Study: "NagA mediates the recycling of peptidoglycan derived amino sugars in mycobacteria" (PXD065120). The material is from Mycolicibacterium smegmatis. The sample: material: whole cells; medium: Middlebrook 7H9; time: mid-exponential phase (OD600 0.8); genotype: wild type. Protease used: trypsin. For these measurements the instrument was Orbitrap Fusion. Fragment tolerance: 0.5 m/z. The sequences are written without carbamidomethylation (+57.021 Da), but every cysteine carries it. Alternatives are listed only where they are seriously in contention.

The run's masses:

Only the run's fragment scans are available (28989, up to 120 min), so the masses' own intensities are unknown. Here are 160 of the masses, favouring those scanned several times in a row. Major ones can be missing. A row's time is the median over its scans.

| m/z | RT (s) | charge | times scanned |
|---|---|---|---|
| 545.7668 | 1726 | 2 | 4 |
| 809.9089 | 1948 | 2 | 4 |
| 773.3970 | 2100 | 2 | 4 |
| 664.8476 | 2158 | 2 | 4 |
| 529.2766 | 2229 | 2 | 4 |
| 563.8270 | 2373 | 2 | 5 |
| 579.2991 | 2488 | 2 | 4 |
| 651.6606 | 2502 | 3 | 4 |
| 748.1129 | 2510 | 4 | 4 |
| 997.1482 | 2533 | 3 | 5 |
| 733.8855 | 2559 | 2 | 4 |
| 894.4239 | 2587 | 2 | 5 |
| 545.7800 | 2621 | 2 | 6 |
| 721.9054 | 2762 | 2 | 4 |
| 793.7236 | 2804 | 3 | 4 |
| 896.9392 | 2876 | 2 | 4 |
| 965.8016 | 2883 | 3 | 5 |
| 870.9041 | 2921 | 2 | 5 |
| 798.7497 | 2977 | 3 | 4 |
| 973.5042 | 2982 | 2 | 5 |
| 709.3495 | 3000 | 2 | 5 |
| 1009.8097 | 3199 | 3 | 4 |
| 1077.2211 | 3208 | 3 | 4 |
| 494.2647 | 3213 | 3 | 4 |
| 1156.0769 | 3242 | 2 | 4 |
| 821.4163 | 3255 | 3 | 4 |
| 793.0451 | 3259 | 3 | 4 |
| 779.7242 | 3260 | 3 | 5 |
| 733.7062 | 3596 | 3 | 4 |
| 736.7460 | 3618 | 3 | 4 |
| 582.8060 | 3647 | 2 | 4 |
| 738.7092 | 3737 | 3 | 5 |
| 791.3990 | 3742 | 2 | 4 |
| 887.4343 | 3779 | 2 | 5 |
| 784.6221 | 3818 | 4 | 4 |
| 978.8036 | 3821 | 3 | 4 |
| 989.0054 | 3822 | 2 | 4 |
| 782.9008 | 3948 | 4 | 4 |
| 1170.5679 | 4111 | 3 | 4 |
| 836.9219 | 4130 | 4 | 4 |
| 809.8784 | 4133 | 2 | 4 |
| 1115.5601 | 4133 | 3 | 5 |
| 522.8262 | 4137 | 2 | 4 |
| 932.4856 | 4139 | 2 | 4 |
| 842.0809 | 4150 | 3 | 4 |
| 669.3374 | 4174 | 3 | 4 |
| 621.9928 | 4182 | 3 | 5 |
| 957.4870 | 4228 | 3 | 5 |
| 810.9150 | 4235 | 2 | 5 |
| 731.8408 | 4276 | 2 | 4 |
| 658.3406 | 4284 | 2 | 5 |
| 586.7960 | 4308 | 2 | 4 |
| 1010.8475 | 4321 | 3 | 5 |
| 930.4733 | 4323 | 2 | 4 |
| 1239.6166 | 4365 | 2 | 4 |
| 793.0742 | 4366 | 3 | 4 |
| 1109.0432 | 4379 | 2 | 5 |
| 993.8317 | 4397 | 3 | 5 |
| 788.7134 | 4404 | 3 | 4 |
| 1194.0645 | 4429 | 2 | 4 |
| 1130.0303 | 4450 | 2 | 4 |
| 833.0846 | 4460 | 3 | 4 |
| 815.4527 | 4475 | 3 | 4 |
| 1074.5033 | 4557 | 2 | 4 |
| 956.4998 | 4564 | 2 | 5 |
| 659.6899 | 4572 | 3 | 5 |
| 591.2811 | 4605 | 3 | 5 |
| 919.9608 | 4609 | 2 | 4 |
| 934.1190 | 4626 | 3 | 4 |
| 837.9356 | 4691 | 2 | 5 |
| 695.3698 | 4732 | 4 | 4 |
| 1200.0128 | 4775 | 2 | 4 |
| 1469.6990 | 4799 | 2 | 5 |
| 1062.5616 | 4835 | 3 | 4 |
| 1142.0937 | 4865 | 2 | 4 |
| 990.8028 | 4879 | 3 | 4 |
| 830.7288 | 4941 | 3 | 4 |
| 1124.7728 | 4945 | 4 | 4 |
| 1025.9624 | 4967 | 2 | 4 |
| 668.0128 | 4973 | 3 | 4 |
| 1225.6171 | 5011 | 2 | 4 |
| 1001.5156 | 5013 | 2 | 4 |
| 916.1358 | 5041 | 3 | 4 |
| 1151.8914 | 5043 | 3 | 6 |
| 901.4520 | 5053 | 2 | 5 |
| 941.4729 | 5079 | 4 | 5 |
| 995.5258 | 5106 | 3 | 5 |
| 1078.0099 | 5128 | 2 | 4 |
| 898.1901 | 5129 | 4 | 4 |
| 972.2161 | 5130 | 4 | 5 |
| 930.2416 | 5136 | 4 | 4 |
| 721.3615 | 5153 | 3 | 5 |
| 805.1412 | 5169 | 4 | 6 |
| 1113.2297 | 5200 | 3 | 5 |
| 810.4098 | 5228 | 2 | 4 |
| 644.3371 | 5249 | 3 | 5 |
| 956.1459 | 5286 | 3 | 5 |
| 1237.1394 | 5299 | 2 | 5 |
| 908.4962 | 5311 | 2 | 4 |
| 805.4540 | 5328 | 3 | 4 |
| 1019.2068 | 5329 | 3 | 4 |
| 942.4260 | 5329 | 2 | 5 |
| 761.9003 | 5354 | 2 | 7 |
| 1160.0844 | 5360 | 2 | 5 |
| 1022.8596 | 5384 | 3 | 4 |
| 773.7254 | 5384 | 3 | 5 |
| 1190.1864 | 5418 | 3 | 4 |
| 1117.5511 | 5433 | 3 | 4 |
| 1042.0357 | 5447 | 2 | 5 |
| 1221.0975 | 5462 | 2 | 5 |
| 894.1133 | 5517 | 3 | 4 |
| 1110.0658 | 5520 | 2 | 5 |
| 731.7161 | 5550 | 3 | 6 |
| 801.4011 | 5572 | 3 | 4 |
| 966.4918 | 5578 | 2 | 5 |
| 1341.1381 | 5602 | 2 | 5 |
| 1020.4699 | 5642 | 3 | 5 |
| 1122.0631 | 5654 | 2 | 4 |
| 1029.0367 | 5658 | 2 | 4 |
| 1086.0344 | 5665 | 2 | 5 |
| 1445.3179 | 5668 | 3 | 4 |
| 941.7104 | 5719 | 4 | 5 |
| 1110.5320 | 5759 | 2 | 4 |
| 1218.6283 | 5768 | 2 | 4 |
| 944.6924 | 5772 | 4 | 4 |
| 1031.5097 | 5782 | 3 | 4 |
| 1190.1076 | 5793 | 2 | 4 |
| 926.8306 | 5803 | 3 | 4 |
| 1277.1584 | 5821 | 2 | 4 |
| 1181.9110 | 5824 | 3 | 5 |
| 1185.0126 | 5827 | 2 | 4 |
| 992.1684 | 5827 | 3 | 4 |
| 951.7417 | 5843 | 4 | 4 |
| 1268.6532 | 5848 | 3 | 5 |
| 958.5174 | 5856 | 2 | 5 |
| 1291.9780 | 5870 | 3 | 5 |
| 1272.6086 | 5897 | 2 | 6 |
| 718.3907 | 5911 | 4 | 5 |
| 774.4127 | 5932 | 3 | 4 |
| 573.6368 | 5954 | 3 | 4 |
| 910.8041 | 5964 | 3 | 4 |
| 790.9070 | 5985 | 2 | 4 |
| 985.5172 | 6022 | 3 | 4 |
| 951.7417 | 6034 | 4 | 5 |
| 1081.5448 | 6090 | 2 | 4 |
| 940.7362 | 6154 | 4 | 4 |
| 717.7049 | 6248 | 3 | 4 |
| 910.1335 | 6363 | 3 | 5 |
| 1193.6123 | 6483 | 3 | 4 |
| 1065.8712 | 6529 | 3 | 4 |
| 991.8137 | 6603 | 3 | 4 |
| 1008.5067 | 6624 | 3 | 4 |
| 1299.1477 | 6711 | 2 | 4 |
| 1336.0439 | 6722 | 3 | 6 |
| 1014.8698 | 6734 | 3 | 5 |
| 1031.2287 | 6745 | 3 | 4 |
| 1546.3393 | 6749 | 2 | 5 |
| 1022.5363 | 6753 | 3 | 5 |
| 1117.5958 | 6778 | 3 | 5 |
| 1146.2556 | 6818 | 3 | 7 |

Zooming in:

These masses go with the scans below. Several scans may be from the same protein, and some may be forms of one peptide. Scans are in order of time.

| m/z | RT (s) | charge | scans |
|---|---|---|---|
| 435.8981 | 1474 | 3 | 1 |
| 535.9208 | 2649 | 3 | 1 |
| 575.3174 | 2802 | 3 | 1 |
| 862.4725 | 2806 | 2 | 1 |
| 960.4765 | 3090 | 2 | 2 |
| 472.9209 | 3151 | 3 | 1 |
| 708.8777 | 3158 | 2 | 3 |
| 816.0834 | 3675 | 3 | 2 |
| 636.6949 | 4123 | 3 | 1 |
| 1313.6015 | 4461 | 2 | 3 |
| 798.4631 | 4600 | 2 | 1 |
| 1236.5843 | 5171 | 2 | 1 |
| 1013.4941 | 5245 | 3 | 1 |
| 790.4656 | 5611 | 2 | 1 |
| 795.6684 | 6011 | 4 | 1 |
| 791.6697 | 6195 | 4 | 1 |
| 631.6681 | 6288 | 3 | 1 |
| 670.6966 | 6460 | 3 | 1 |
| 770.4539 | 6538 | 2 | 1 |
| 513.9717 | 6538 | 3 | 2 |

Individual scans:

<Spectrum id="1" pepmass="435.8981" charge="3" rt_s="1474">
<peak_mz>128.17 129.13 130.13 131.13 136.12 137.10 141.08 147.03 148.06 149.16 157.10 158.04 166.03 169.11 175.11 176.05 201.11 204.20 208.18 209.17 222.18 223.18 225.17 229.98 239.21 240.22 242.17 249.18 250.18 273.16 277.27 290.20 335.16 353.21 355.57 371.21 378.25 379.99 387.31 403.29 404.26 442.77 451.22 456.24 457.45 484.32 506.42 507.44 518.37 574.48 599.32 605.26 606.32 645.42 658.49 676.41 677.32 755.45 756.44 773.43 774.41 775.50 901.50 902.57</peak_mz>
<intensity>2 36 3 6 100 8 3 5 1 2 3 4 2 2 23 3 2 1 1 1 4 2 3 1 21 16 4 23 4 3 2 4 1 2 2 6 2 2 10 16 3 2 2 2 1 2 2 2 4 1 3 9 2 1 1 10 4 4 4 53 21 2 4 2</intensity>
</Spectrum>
Fragment ions: 175.11 [y_1]; 290.20 [y_2]; 403.29 [y_3]; 518.37 [y_4]; 605.26 [y_5]; 676.41 [y_6]; 773.43 [y_7]; 901.50 [y_8]; 451.22 [y_8^2+]; 157.10 [y_1-18]; 273.16 [y_2-17]; 755.45 [y_7-18]; 378.25 [y_7-18^2+]; 249.18 [a_2]; 387.31 [y_7^2+ or b_3-18]; 136.12 [imm Y]; 404.26 [y_3 13C]; 606.32 [y_5 13C]; 677.32 [y_6 13C]; 774.41 [y_7 13C]; 902.57 [y_8 13C]
Suggested sequence: YLQKPASDIDR - 0.99
Source protein: Oxidoreductase, aldo/keto reductase family (MSMEI_6564, I7FNY1)

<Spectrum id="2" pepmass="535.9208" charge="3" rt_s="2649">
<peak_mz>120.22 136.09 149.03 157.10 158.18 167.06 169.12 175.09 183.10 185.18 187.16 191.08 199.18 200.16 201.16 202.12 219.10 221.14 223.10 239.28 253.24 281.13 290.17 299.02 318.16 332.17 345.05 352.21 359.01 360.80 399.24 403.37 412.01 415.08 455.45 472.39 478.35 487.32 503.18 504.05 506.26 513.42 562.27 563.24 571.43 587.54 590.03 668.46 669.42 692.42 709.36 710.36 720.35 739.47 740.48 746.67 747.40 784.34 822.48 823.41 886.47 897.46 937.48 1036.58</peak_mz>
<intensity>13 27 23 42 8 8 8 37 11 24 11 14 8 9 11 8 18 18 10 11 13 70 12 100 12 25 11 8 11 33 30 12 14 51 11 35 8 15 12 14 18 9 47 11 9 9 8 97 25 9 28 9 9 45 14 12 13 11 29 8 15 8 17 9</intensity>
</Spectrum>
Fragment ions: 175.09 [y_1]; 399.24 [y_3]; 200.16 [y_3^2+]; 562.27 [y_4]; 709.36 [y_5]; 822.48 [y_6]; 412.01 [y_6^2+]; 937.48 [y_7]; 1036.58 [y_8]; 587.54 [y_9^2+]; 318.16 [b_3]; 784.34 [b_7]; 897.46 [b_8]; 157.10 [y_1-18]; 290.17 [a_3]; 692.42 [y_11-18^2+ or y_5-17]; 136.09 [imm Y]; 563.24 [y_4 13C]; 710.36 [y_5 13C]; 823.41 [y_6 13C]
Suggested sequence: M[+15.9949]GIDHVDIFYSHR - 0.99
Source protein: Oxidoreductase, aldo/keto reductase family (MSMEI_6564, I7FNY1)

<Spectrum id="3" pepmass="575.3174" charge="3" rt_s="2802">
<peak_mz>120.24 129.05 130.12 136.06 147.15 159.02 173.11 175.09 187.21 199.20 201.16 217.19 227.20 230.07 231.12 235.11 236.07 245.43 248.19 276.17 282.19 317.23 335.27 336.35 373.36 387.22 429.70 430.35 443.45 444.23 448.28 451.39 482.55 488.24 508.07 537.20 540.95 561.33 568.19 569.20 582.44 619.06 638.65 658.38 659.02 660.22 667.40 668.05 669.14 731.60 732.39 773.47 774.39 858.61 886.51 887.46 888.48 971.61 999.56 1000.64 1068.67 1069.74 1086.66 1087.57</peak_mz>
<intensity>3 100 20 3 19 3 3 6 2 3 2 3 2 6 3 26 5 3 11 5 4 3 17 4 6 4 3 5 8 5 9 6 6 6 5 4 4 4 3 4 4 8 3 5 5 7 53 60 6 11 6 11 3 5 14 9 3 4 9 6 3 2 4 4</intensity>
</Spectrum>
Fragment ions: 147.15 [y_1]; 248.19 [y_2]; 335.27 [y_3]; 448.28 [y_4]; 561.33 [y_5]; 619.06 [y_10^2+]; 667.40 [y_11^2+]; 731.60 [y_12^2+]; 488.24 [b_4]; 582.44 [b_9^2+]; 129.05 [y_1-18]; 317.23 [y_3-18]; 430.35 [y_4-18]; 235.11 [a_2]; 120.24 [imm F]; 136.06 [imm Y]
Suggested sequence: DFKPYRNELIISTK - 0.99
Source protein: Oxidoreductase, aldo/keto reductase family (MSMEI_6564, I7FNY1)

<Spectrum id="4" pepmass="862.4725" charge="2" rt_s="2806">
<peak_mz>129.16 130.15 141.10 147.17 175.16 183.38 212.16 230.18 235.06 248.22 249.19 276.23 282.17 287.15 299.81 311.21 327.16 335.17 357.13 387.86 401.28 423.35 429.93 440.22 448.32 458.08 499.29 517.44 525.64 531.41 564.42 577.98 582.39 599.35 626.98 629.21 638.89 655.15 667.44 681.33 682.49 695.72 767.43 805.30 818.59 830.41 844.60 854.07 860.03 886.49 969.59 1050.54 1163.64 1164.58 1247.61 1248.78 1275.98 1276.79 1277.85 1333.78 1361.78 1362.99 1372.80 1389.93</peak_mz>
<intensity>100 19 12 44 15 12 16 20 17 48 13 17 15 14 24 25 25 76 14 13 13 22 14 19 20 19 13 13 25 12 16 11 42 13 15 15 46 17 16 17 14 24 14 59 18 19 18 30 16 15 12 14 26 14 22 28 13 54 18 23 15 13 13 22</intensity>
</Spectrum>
Same neutral mass as scan 3, in a different charge state and at about the same time. Shared peaks include that scan's b_9^2+, y_1, y_2, y_3, y_4 and y_11^2+.
Fragment ions: 147.17 [y_1]; 248.22 [y_2]; 335.17 [y_3]; 448.32 [y_4]; 1333.78 [y_11]; 667.44 [y_11^2+]; 805.30 [y_13^2+]; 1050.54 [b_8]; 1163.64 [b_9]; 582.39 [b_9^2+]; 1276.79 [b_10]; 638.89 [b_10^2+]; 1389.93 [b_11]; 129.16 [y_1-18]; 230.18 [y_2-18]; 1372.80 [b_11-17]; 1361.78 [a_11]; 1164.58 [b_9 13C]; 1277.85 [b_10 13C]
Suggested sequence: DFKPYRNELIISTK - 0.99
Source protein: Oxidoreductase, aldo/keto reductase family (MSMEI_6564, I7FNY1)

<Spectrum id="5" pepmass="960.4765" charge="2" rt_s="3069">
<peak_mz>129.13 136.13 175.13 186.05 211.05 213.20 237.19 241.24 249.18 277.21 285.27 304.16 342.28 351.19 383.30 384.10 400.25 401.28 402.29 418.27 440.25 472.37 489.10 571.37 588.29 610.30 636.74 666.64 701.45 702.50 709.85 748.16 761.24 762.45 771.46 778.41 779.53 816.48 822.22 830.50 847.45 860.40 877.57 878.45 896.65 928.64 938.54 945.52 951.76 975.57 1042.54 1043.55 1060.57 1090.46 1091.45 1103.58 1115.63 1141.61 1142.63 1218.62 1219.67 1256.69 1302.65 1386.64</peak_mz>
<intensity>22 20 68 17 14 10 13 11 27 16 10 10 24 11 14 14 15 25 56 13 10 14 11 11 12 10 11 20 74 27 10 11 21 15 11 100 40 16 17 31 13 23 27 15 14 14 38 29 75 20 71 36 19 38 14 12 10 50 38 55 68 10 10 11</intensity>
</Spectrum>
Fragment ions: 175.13 [y_1]; 402.29 [y_3]; 830.50 [y_7]; 945.52 [y_8]; 1060.57 [y_9]; 588.29 [y_10^2+]; 400.25 [b_4]; 860.40 [b_8]; 975.57 [b_9]; 1090.46 [b_10]; 1302.65 [b_12]; 383.30 [b_4-17]; 1386.64 [b_13-17]; 951.76 [p-18^2+]; 1091.45 [b_10 13C]
Suggested sequence: ATARPTFDDDLVTDQVR - 0.99
Source protein: Oxidoreductase, aldo/keto reductase family (MSMEI_6564, I7FNY1)

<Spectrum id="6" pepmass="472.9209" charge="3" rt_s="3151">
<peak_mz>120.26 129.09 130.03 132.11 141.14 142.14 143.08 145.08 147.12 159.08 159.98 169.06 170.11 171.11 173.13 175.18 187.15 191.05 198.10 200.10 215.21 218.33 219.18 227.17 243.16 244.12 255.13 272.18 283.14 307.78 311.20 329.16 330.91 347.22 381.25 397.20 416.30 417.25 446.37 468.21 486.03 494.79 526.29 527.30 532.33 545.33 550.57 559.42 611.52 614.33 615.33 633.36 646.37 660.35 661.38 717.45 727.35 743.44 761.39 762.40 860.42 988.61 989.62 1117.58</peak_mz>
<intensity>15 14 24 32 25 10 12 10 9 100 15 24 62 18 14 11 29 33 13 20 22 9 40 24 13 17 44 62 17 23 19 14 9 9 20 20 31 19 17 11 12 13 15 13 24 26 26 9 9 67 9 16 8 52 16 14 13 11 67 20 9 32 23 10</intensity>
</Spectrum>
Fragment ions: 147.12 [y_1]; 416.30 [y_3]; 545.33 [y_4]; 660.35 [y_5]; 761.39 [y_6]; 381.25 [y_6^2+]; 988.61 [y_9]; 494.79 [y_9^2+]; 1117.58 [y_10]; 559.42 [y_10^2+]; 329.16 [b_6^2+]; 129.09 [y_1-18]; 743.44 [y_6-18]; 468.21 [b_4-18]; 272.18 [a_2]; 159.08 [imm W]; 661.38 [y_5 13C]; 762.40 [y_6 13C]; 989.62 [y_9 13C]
Suggested sequence: WIEGGLTDELRK - 0.99
Source protein: Oxidoreductase, aldo/keto reductase family (MSMEI_6564, I7FNY1)

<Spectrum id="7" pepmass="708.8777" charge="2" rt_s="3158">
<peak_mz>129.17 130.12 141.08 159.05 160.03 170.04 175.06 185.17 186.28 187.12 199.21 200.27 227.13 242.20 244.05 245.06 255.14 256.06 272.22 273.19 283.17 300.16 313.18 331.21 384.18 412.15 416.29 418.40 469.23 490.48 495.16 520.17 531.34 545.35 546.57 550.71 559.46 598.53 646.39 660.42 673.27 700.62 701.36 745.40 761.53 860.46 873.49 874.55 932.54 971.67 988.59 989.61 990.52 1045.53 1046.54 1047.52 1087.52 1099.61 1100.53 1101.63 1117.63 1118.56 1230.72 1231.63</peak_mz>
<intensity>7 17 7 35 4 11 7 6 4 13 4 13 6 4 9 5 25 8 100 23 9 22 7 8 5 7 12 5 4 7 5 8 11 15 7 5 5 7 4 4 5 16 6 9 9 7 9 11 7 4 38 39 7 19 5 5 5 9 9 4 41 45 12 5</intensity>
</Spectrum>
Same neutral mass as scan 6, in a different charge state and at about the same time. Recurring here: that scan's y_3, y_4, y_5, y_6, y_9, y_10 and y_10^2+.
Fragment ions: 416.29 [y_3]; 545.35 [y_4]; 660.42 [y_5]; 761.53 [y_6]; 874.55 [y_7]; 988.59 [y_9]; 1117.63 [y_10]; 559.46 [y_10^2+]; 1230.72 [y_11]; 300.16 [b_2]; 129.17 [y_1-18]; 130.12 [y_1-17]; 1099.61 [y_10-18]; 1100.53 [y_10-17]; 283.17 [b_2-17]; 469.23 [b_4-17]; 272.22 [a_2]; 1101.63 [y_10-17 13C]; 1231.63 [y_11 13C]
Suggested sequence: WIEGGLTDELRK - 0.99
Source protein: Oxidoreductase, aldo/keto reductase family (MSMEI_6564, I7FNY1)

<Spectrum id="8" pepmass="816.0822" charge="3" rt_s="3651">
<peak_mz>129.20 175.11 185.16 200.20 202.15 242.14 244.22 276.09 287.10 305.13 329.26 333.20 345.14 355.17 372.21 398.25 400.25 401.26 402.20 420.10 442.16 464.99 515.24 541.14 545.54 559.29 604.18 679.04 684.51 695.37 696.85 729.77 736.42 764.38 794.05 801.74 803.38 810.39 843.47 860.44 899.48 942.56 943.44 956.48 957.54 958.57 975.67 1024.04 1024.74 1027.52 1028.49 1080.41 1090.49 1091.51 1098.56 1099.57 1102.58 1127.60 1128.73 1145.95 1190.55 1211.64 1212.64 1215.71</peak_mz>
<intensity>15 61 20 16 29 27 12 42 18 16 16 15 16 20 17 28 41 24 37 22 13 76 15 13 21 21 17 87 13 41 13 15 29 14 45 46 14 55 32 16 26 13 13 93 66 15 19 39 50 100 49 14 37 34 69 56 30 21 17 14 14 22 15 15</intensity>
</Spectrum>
Relative to scan 5, the neutral mass is about 526.29 Da heavier. Recurring here: that scan's b_4, b_8, b_10 and y_1.
Fragment ions: 175.11 [y_1]; 464.99 [y_7^2+]; 679.04 [y_11^2+]; 736.42 [y_12^2+]; 794.05 [y_13^2+]; 975.67 [y_16^2+]; 1024.04 [y_17^2+]; 244.22 [b_3]; 400.25 [b_4]; 860.44 [b_8]; 1090.49 [b_10]; 1080.41 [b_19^2+]; 398.25 [y_3-18]; 942.56 [b_17-18^2+]; 372.21 [a_4]; 545.54 [y_4 or b_10^2+]; 1127.60 [y_9-17 or b_20-18^2+]; 810.39 [p-18^3+]
Suggested sequence: ATARPTFDDDLVTDQVREQLR - 0.90
Source protein: Oxidoreductase, aldo/keto reductase family (MSMEI_6564, I7FNY1)

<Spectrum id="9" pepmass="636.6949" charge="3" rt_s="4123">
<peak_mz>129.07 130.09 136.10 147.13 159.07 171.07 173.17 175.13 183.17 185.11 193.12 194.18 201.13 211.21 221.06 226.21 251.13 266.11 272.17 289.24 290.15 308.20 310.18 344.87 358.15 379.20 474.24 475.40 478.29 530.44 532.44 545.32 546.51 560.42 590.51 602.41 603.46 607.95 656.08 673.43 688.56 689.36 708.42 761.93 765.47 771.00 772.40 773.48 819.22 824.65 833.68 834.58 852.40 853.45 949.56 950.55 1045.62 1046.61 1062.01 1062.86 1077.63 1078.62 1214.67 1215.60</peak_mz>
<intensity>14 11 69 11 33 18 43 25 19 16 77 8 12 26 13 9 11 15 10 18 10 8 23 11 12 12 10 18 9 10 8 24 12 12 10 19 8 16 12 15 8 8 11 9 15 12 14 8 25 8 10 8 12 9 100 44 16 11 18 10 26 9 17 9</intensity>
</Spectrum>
Fragment ions: 175.13 [y_1]; 289.24 [y_2]; 602.41 [y_5]; 765.47 [y_6]; 852.40 [y_7]; 949.56 [y_8]; 475.40 [y_8^2+]; 1077.63 [y_9]; 1214.67 [y_10]; 607.95 [y_10^2+]; 819.22 [y_14^2+]; 171.07 [b_2]; 272.17 [b_3]; 530.44 [y_9-18^2+]; 688.56 [b_13-18^2+]; 136.10 [imm Y]; 603.46 [y_5 13C]; 950.55 [y_8 13C]; 1078.62 [y_9 13C]; 1215.60 [y_10 13C]
Suggested sequence: LGTPLVIHQPSYSLLNR - 0.99
Source protein: Oxidoreductase, aldo/keto reductase family (MSMEI_6564, I7FNY1)

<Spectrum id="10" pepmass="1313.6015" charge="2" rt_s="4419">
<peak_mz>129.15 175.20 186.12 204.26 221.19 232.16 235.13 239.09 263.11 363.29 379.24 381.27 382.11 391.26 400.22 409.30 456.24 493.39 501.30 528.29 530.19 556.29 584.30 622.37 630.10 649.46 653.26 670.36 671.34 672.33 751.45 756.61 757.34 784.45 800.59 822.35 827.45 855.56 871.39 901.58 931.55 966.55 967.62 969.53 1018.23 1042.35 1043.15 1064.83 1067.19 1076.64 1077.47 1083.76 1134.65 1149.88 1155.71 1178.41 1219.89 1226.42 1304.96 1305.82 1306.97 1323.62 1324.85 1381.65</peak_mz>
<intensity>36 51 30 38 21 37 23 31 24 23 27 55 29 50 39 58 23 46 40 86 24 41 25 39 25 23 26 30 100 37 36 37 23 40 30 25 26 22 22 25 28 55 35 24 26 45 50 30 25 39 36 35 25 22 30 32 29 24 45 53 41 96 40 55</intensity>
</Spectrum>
Fragment ions: 175.20 [y_1]; 232.16 [y_2]; 379.24 [y_3]; 493.39 [y_4]; 622.37 [y_5]; 751.45 [y_6]; 822.35 [y_7]; 966.55 [y_9]; 1323.62 [y_12]; 1178.41 [y_21^2+]; 409.30 [b_4]; 556.29 [b_5]; 671.34 [b_6]; 784.45 [b_7]; 855.56 [b_8]; 969.53 [b_9]; 391.26 [b_4-18]; 381.27 [a_4]; 827.45 [a_8]; 653.26 [b_6-18 or y_12-18^2+]; 1304.96 [p-18^2+]; 672.33 [b_6 13C]; 967.62 [y_9 13C]
Suggested sequence: GITHFDLANNYGPPYGSAEENFGR - 0.99
Source protein: Oxidoreductase, aldo/keto reductase family (MSMEI_6564, I7FNY1)

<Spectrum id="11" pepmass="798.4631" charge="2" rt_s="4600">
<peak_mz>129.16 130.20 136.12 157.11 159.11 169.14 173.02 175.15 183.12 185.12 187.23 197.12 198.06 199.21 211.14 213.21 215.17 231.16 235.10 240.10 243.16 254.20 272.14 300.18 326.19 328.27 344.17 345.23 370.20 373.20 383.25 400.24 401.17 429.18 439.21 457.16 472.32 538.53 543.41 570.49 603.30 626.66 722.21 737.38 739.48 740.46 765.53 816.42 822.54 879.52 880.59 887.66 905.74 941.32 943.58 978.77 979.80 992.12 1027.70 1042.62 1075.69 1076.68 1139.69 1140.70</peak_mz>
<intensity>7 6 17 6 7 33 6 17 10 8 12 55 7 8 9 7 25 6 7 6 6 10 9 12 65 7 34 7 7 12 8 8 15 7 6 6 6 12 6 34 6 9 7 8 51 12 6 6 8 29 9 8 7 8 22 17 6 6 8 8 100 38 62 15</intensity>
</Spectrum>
Fragment ions: 175.15 [y_1]; 373.20 [y_3]; 472.32 [y_4]; 543.41 [y_5]; 739.48 [y_7]; 370.20 [y_7^2+]; 943.58 [y_9]; 1042.62 [y_10]; 1139.69 [y_11]; 570.49 [y_11^2+]; 215.17 [b_2]; 344.17 [b_3]; 457.16 [b_4]; 157.11 [y_1-18]; 197.12 [b_2-18]; 326.19 [b_3-18]; 439.21 [b_4-18]; 187.23 [a_2]; 740.46 [y_7 13C]; 1140.70 [y_11 13C]
Suggested sequence: LTELPVGM[+15.9949]PVAVVVR - 0.99
Source protein: Iron-dependent repressor IdeR (ideR, I7G7B5)

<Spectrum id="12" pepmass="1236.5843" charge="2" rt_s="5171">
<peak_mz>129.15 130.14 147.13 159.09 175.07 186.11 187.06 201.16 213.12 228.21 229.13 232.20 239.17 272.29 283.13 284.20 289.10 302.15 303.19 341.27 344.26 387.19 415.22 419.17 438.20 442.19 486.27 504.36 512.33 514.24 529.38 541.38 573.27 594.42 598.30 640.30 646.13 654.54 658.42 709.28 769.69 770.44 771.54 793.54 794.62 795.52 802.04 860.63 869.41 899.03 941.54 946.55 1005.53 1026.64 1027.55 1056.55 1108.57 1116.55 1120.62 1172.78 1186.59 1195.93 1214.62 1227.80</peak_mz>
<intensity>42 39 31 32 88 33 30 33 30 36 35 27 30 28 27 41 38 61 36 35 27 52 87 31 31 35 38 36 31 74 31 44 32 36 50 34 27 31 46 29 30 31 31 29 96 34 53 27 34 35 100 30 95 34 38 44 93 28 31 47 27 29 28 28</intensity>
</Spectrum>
Fragment ions: 175.07 [y_1]; 289.10 [y_2]; 504.36 [y_4]; 1005.53 [y_8]; 1120.62 [y_9]; 802.04 [y_13^2+]; 187.06 [b_2]; 302.15 [b_3]; 415.22 [b_4]; 514.24 [b_5]; 1227.80 [p-18^2+]
Suggested sequence: ADDLVISGVPFTHDPWM[+15.9949]ASQNR - 0.99
Source protein: Oxidoreductase, aldo/keto reductase family (MSMEI_6564, I7FNY1)

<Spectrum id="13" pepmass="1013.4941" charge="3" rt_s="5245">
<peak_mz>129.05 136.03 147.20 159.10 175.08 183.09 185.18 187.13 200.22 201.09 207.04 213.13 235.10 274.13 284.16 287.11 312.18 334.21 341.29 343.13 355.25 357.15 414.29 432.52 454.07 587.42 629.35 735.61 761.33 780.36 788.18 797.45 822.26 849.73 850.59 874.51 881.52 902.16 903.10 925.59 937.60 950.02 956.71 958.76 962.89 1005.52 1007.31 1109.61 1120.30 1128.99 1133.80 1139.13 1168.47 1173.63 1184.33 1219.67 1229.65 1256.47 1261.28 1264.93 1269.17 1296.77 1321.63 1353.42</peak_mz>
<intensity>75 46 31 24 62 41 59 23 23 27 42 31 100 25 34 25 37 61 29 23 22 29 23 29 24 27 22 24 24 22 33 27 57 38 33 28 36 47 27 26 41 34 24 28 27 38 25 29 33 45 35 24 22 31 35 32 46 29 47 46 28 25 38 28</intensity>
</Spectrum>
Relative to scan 2, the neutral mass is about 1432.72 Da heavier. Shared peaks include that scan's y_1, y_3^2+ and y_7.
Fragment ions: 175.08 [y_1]; 312.18 [y_2]; 200.22 [y_3^2+]; 355.25 [y_5^2+]; 937.60 [y_7]; 1173.63 [y_9]; 881.52 [y_14^2+]; 1261.28 [y_21^2+]; 1296.77 [y_22^2+]; 1353.42 [y_23^2+]; 235.10 [b_2]; 334.21 [b_3]; 207.04 [a_2]; 587.42 [y_9^2+ or b_6-18]; 136.03 [imm Y]
Suggested sequence: AYVLASLDESLDRM[+15.9949]GIDHVDIFYSHR - 0.99
Source protein: Oxidoreductase, aldo/keto reductase family (MSMEI_6564, I7FNY1)

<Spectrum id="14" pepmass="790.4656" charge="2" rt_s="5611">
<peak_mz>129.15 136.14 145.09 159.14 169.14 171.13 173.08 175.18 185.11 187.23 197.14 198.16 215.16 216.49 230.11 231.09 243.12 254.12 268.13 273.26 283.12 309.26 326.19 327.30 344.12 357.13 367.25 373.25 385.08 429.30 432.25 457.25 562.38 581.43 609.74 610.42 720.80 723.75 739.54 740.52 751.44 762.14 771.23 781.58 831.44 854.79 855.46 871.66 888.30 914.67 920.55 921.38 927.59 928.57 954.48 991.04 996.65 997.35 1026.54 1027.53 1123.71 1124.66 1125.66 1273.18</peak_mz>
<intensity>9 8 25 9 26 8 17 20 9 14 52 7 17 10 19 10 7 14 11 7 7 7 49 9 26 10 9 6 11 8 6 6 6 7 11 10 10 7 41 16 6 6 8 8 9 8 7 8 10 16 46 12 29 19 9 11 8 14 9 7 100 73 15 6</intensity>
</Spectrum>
Against scan 11, the neutral mass is about 16.00 Da lighter. The peaks in common include that scan's b_2, b_3, b_4, y_1, y_3 and y_7. Shifted by that mass, divided by the ion's charge: scan 11's y_9 to 927.59, y_10 to 1026.54, y_11 to 1123.71, y_11^2+ to 562.38.
Fragment ions: 175.18 [y_1]; 373.25 [y_3]; 739.54 [y_7]; 927.59 [y_9]; 1026.54 [y_10]; 1123.71 [y_11]; 562.38 [y_11^2+]; 215.16 [b_2]; 344.12 [b_3]; 457.25 [b_4]; 197.14 [b_2-18]; 326.19 [b_3-18]; 920.55 [b_9-18]; 187.23 [a_2]; 429.30 [a_4]; 781.58 [p-18^2+]; 740.52 [y_7 13C]; 921.38 [b_9-18 13C]; 928.57 [y_9 13C]; 1027.53 [y_10 13C]; 1124.66 [y_11 13C]
Suggested sequence: LTELPVGMPVAVVVR - 0.99
Source protein: Iron-dependent repressor IdeR (ideR, I7G7B5)

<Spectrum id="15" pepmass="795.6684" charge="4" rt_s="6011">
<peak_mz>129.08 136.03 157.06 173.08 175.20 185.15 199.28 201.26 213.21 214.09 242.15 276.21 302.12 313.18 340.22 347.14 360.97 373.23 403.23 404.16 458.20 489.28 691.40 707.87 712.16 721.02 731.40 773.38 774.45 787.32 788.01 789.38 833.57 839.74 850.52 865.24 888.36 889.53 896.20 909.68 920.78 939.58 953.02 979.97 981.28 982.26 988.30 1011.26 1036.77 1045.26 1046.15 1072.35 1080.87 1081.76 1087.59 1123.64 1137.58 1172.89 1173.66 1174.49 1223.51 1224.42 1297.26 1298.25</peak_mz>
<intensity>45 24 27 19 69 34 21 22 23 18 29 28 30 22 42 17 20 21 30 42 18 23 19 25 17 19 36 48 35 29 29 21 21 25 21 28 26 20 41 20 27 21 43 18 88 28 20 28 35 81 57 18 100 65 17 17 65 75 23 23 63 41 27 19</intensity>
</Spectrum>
Against scan 1, this peptide measures about 1873.97 Da heavier. Shared peaks include that scan's y_1, y_3 and y_7.
Fragment ions: 175.20 [y_1]; 403.23 [y_3]; 773.38 [y_7]; 731.40 [y_12^2+]; 896.20 [y_15^2+]; 981.28 [y_17^2+]; 1045.26 [y_18^2+]; 1080.87 [y_19^2+]; 721.02 [y_19^3+]; 1137.58 [y_20^2+]; 1172.89 [y_21^2+]; 1223.51 [y_22^2+]; 129.08 [b_2]; 276.21 [b_3]; 404.16 [b_5]; 157.06 [y_1-18]; 489.28 [a_6]; 136.03 [imm Y]
Suggested sequence: AGM[+15.9949]GAIAFTALAQGLLTDRYLQKPASDIDR - 0.99
Source protein: Oxidoreductase, aldo/keto reductase family (MSMEI_6564, I7FNY1)

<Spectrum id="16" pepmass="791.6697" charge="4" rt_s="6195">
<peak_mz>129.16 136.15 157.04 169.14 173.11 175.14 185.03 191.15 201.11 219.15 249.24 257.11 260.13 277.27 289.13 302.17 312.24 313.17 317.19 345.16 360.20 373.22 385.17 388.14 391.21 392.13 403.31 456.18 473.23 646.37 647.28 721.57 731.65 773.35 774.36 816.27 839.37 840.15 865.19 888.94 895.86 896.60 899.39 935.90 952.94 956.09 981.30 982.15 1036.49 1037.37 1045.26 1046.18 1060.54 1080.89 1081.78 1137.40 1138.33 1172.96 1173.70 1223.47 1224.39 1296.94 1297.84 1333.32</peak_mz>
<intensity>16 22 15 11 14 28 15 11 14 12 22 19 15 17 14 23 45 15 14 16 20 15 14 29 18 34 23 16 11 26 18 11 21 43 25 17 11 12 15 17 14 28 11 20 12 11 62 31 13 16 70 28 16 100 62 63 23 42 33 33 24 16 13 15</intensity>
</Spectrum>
Compared with scan 15, the neutral mass is about 15.99 Da lighter. The peaks in common include scan 15's y_12^2+, y_15^2+, y_17^2+, y_18^2+, y_19^2+, y_20^2+, y_21^2+ and y_22^2+. Moved by the same mass: scan 15's b_3 to 260.13, b_5 to 388.14.
Fragment ions: 175.14 [y_1]; 403.31 [y_3]; 773.35 [y_7]; 731.65 [y_12^2+]; 895.86 [y_15^2+]; 981.30 [y_17^2+]; 1045.26 [y_18^2+]; 1080.89 [y_19^2+]; 1137.40 [y_20^2+]; 1172.96 [y_21^2+]; 1223.47 [y_22^2+]; 1296.94 [y_23^2+]; 129.16 [b_2]; 260.13 [b_3]; 317.19 [b_4]; 388.14 [b_5]; 157.04 [y_1-18]; 385.17 [y_3-18]; 289.13 [a_4]; 473.23 [a_6]; 360.20 [a_5 or b_8^2+]; 952.94 [y_16^2+ or b_28-18^3+]; 136.15 [imm Y]; 774.36 [y_7 13C]
Suggested sequence: AGMGAIAFTALAQGLLTDRYLQKPASDIDR - 0.99
Source protein: Oxidoreductase, aldo/keto reductase family (MSMEI_6564, I7FNY1)

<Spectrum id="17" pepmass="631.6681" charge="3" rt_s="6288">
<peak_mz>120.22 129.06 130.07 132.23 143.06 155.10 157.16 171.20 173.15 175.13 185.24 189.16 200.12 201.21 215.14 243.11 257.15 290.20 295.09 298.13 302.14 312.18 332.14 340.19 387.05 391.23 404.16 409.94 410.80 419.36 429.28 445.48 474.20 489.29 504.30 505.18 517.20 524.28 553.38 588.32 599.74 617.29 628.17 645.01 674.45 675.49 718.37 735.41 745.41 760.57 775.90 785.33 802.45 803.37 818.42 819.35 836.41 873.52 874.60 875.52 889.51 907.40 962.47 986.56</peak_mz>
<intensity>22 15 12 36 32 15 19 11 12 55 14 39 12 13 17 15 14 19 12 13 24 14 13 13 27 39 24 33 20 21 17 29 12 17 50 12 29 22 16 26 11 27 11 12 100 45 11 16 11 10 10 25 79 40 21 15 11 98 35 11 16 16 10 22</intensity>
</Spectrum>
Against scan 15, the neutral mass is about 1286.66 Da lighter. Shared peaks include scan 15's b_2, b_5 and y_1.
Fragment ions: 175.13 [y_1]; 290.20 [y_2]; 391.23 [y_3]; 504.30 [y_4]; 617.29 [y_5]; 674.45 [y_6]; 802.45 [y_7]; 873.52 [y_8]; 986.56 [y_9]; 745.41 [y_14^2+]; 129.06 [b_2]; 404.16 [b_5]; 517.20 [b_6]; 588.32 [b_7]; 735.41 [b_8]; 836.41 [b_9]; 907.40 [b_10]; 157.16 [y_1-18]; 818.42 [b_9-18]; 409.94 [b_9-18^2+]; 489.29 [a_6]; 120.22 [imm F]; 505.18 [y_4 13C]; 675.49 [y_6 13C]; 803.37 [y_7 13C]; 874.60 [y_8 13C]
Suggested sequence: AGM[+15.9949]GAIAFTALAQGLLTDR - 0.99
Source protein: Oxidoreductase, aldo/keto reductase family (MSMEI_6564, I7FNY1)

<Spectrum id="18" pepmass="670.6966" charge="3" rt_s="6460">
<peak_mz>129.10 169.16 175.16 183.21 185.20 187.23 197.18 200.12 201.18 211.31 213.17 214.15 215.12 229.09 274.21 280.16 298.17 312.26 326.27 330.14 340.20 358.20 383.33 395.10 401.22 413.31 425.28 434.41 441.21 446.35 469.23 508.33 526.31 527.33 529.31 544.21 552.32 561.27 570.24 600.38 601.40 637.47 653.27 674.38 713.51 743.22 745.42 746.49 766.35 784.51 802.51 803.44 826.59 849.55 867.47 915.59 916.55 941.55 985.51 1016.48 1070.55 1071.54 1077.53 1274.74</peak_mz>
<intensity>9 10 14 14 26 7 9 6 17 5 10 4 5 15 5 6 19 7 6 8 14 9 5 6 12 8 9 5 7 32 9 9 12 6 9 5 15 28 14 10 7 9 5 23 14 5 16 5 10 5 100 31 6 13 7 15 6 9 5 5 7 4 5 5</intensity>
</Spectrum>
Fragment ions: 175.16 [y_1]; 274.21 [y_2]; 446.35 [y_4]; 561.27 [y_5]; 674.38 [y_6]; 745.42 [y_7]; 802.51 [y_8]; 915.59 [y_9]; 1016.48 [y_10]; 1274.74 [y_12]; 229.09 [b_2]; 326.27 [b_3]; 425.28 [b_4]; 213.17 [b_4^2+]; 526.31 [b_5]; 544.21 [y_5-17]; 508.33 [b_5-18]; 1077.53 [b_10-18]; 201.18 [a_2]; 298.17 [a_3]; 746.49 [y_7 13C]; 803.44 [y_8 13C]; 916.55 [y_9 13C]
Suggested sequence: IDPVTPLEETIGALDTAVR - 0.99
Source protein: Oxidoreductase, aldo/keto reductase family (MSMEI_6564, I7FNY1)

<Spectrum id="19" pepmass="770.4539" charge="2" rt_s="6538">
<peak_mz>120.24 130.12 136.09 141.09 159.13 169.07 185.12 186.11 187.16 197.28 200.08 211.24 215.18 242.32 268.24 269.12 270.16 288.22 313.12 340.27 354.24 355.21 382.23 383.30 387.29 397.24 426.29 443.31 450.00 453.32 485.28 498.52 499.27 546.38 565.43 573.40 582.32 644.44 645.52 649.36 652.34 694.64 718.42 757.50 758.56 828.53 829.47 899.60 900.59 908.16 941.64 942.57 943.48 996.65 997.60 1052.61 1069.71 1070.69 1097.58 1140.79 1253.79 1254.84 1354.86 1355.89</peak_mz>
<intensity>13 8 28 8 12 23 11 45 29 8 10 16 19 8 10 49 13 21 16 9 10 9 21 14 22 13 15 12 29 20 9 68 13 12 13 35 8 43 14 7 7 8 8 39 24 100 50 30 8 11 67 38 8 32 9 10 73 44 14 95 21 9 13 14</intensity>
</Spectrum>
Fragment ions: 288.22 [y_2]; 387.29 [y_3]; 573.40 [y_4]; 644.44 [y_5]; 757.50 [y_6]; 828.53 [y_7]; 941.64 [y_8]; 1069.71 [y_9]; 1140.79 [y_10]; 1253.79 [y_11]; 1354.86 [y_12]; 186.11 [b_2]; 1052.61 [y_9-17]; 169.07 [b_2-17]; 269.12 [b_3-18]; 382.23 [b_4-18]; 453.32 [b_5-18]; 582.32 [b_6-17]; 443.31 [a_5]; 159.13 [imm W]; 645.52 [y_5 13C]; 758.56 [y_6 13C]; 829.47 [y_7 13C]; 942.57 [y_8 13C]; 1070.69 [y_9 13C]; 1254.84 [y_11 13C]
Suggested sequence: GQTLAQLALAWVLR - 0.99
Source protein: Oxidoreductase, aldo/keto reductase family (MSMEI_6564, I7FNY1)

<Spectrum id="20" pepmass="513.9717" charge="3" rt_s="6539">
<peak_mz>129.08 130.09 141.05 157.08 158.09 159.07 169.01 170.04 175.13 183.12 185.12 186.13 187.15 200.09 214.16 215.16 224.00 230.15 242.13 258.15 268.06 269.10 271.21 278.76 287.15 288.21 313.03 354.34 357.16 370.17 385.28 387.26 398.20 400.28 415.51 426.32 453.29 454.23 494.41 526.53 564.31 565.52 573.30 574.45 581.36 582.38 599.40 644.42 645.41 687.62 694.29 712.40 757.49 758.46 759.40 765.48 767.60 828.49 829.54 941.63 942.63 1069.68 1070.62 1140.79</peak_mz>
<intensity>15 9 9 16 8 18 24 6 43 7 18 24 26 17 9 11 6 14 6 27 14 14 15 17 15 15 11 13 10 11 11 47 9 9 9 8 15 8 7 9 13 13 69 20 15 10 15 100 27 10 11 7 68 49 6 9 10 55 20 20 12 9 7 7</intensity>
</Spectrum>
Same neutral mass as scan 19, at another charge and at about the same time. The peaks in common include scan 19's y_3, y_4, y_5, y_6, y_7, y_8, y_9 and y_10.
Fragment ions: 175.13 [y_1]; 288.21 [y_2]; 387.26 [y_3]; 573.30 [y_4]; 644.42 [y_5]; 757.49 [y_6]; 828.49 [y_7]; 941.63 [y_8]; 1069.68 [y_9]; 1140.79 [y_10]; 186.13 [b_2]; 287.15 [b_3]; 400.28 [b_4]; 599.40 [b_6]; 712.40 [b_7]; 157.08 [y_1-18]; 271.21 [y_2-17]; 453.29 [b_5-18]; 581.36 [b_6-18]; 765.48 [b_8-18]; 159.07 [imm W]; 574.45 [y_4 13C]; 645.41 [y_5 13C]; 829.54 [y_7 13C]; 942.63 [y_8 13C]; 1070.62 [y_9 13C]
Suggested sequence: GQTLAQLALAWVLR - 0.99
Source protein: Oxidoreductase, aldo/keto reductase family (MSMEI_6564, I7FNY1)

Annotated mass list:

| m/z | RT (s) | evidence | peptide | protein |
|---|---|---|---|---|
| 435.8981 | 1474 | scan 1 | YLQKPASDIDR | Oxidoreductase, aldo/keto reductase family (I7FNY1) |
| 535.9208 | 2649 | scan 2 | M[+15.9949]GIDHVDIFYSHR | Oxidoreductase, aldo/keto reductase family (I7FNY1) |
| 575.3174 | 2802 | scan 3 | DFKPYRNELIISTK | Oxidoreductase, aldo/keto reductase family (I7FNY1) |
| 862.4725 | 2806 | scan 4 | DFKPYRNELIISTK | Oxidoreductase, aldo/keto reductase family (I7FNY1) |
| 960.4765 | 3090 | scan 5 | ATARPTFDDDLVTDQVR | Oxidoreductase, aldo/keto reductase family (I7FNY1) |
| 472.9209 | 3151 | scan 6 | WIEGGLTDELRK | Oxidoreductase, aldo/keto reductase family (I7FNY1) |
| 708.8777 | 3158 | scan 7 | WIEGGLTDELRK | Oxidoreductase, aldo/keto reductase family (I7FNY1) |
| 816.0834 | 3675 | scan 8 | ATARPTFDDDLVTDQVREQLR | Oxidoreductase, aldo/keto reductase family (I7FNY1) |
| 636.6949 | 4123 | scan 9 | LGTPLVIHQPSYSLLNR | Oxidoreductase, aldo/keto reductase family (I7FNY1) |
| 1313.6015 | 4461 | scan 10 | GITHFDLANNYGPPYGSAEENFGR | Oxidoreductase, aldo/keto reductase family (I7FNY1) |
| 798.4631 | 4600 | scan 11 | LTELPVGM[+15.9949]PVAVVVR | ideR |
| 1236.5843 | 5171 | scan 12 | ADDLVISGVPFTHDPWM[+15.9949]ASQNR | Oxidoreductase, aldo/keto reductase family (I7FNY1) |
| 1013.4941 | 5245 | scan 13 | AYVLASLDESLDRM[+15.9949]GIDHVDIFYSHR | Oxidoreductase, aldo/keto reductase family (I7FNY1) |
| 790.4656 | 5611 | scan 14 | LTELPVGMPVAVVVR | ideR |
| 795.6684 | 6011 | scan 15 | AGM[+15.9949]GAIAFTALAQGLLTDRYLQKPASDIDR | Oxidoreductase, aldo/keto reductase family (I7FNY1) |
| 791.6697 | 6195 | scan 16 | AGMGAIAFTALAQGLLTDRYLQKPASDIDR | Oxidoreductase, aldo/keto reductase family (I7FNY1) |
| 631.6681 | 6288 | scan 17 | AGM[+15.9949]GAIAFTALAQGLLTDR | Oxidoreductase, aldo/keto reductase family (I7FNY1) |
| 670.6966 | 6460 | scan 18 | IDPVTPLEETIGALDTAVR | Oxidoreductase, aldo/keto reductase family (I7FNY1) |
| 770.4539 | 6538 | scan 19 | GQTLAQLALAWVLR | Oxidoreductase, aldo/keto reductase family (I7FNY1) |
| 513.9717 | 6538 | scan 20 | GQTLAQLALAWVLR | Oxidoreductase, aldo/keto reductase family (I7FNY1) |

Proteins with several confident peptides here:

- Scans 1, 2, 3, 4, 5, 6, 7, 8, 9, 10, 12, 13, 15, 16, 17, 18, 19 and 20: 14 peptides of Oxidoreductase, aldo/keto reductase family (MSMEI_6564, I7FNY1). These scans cover residues 2-23, 70-93, 98-111, 128-172, 199-278 and 288-301 of its 356 residues.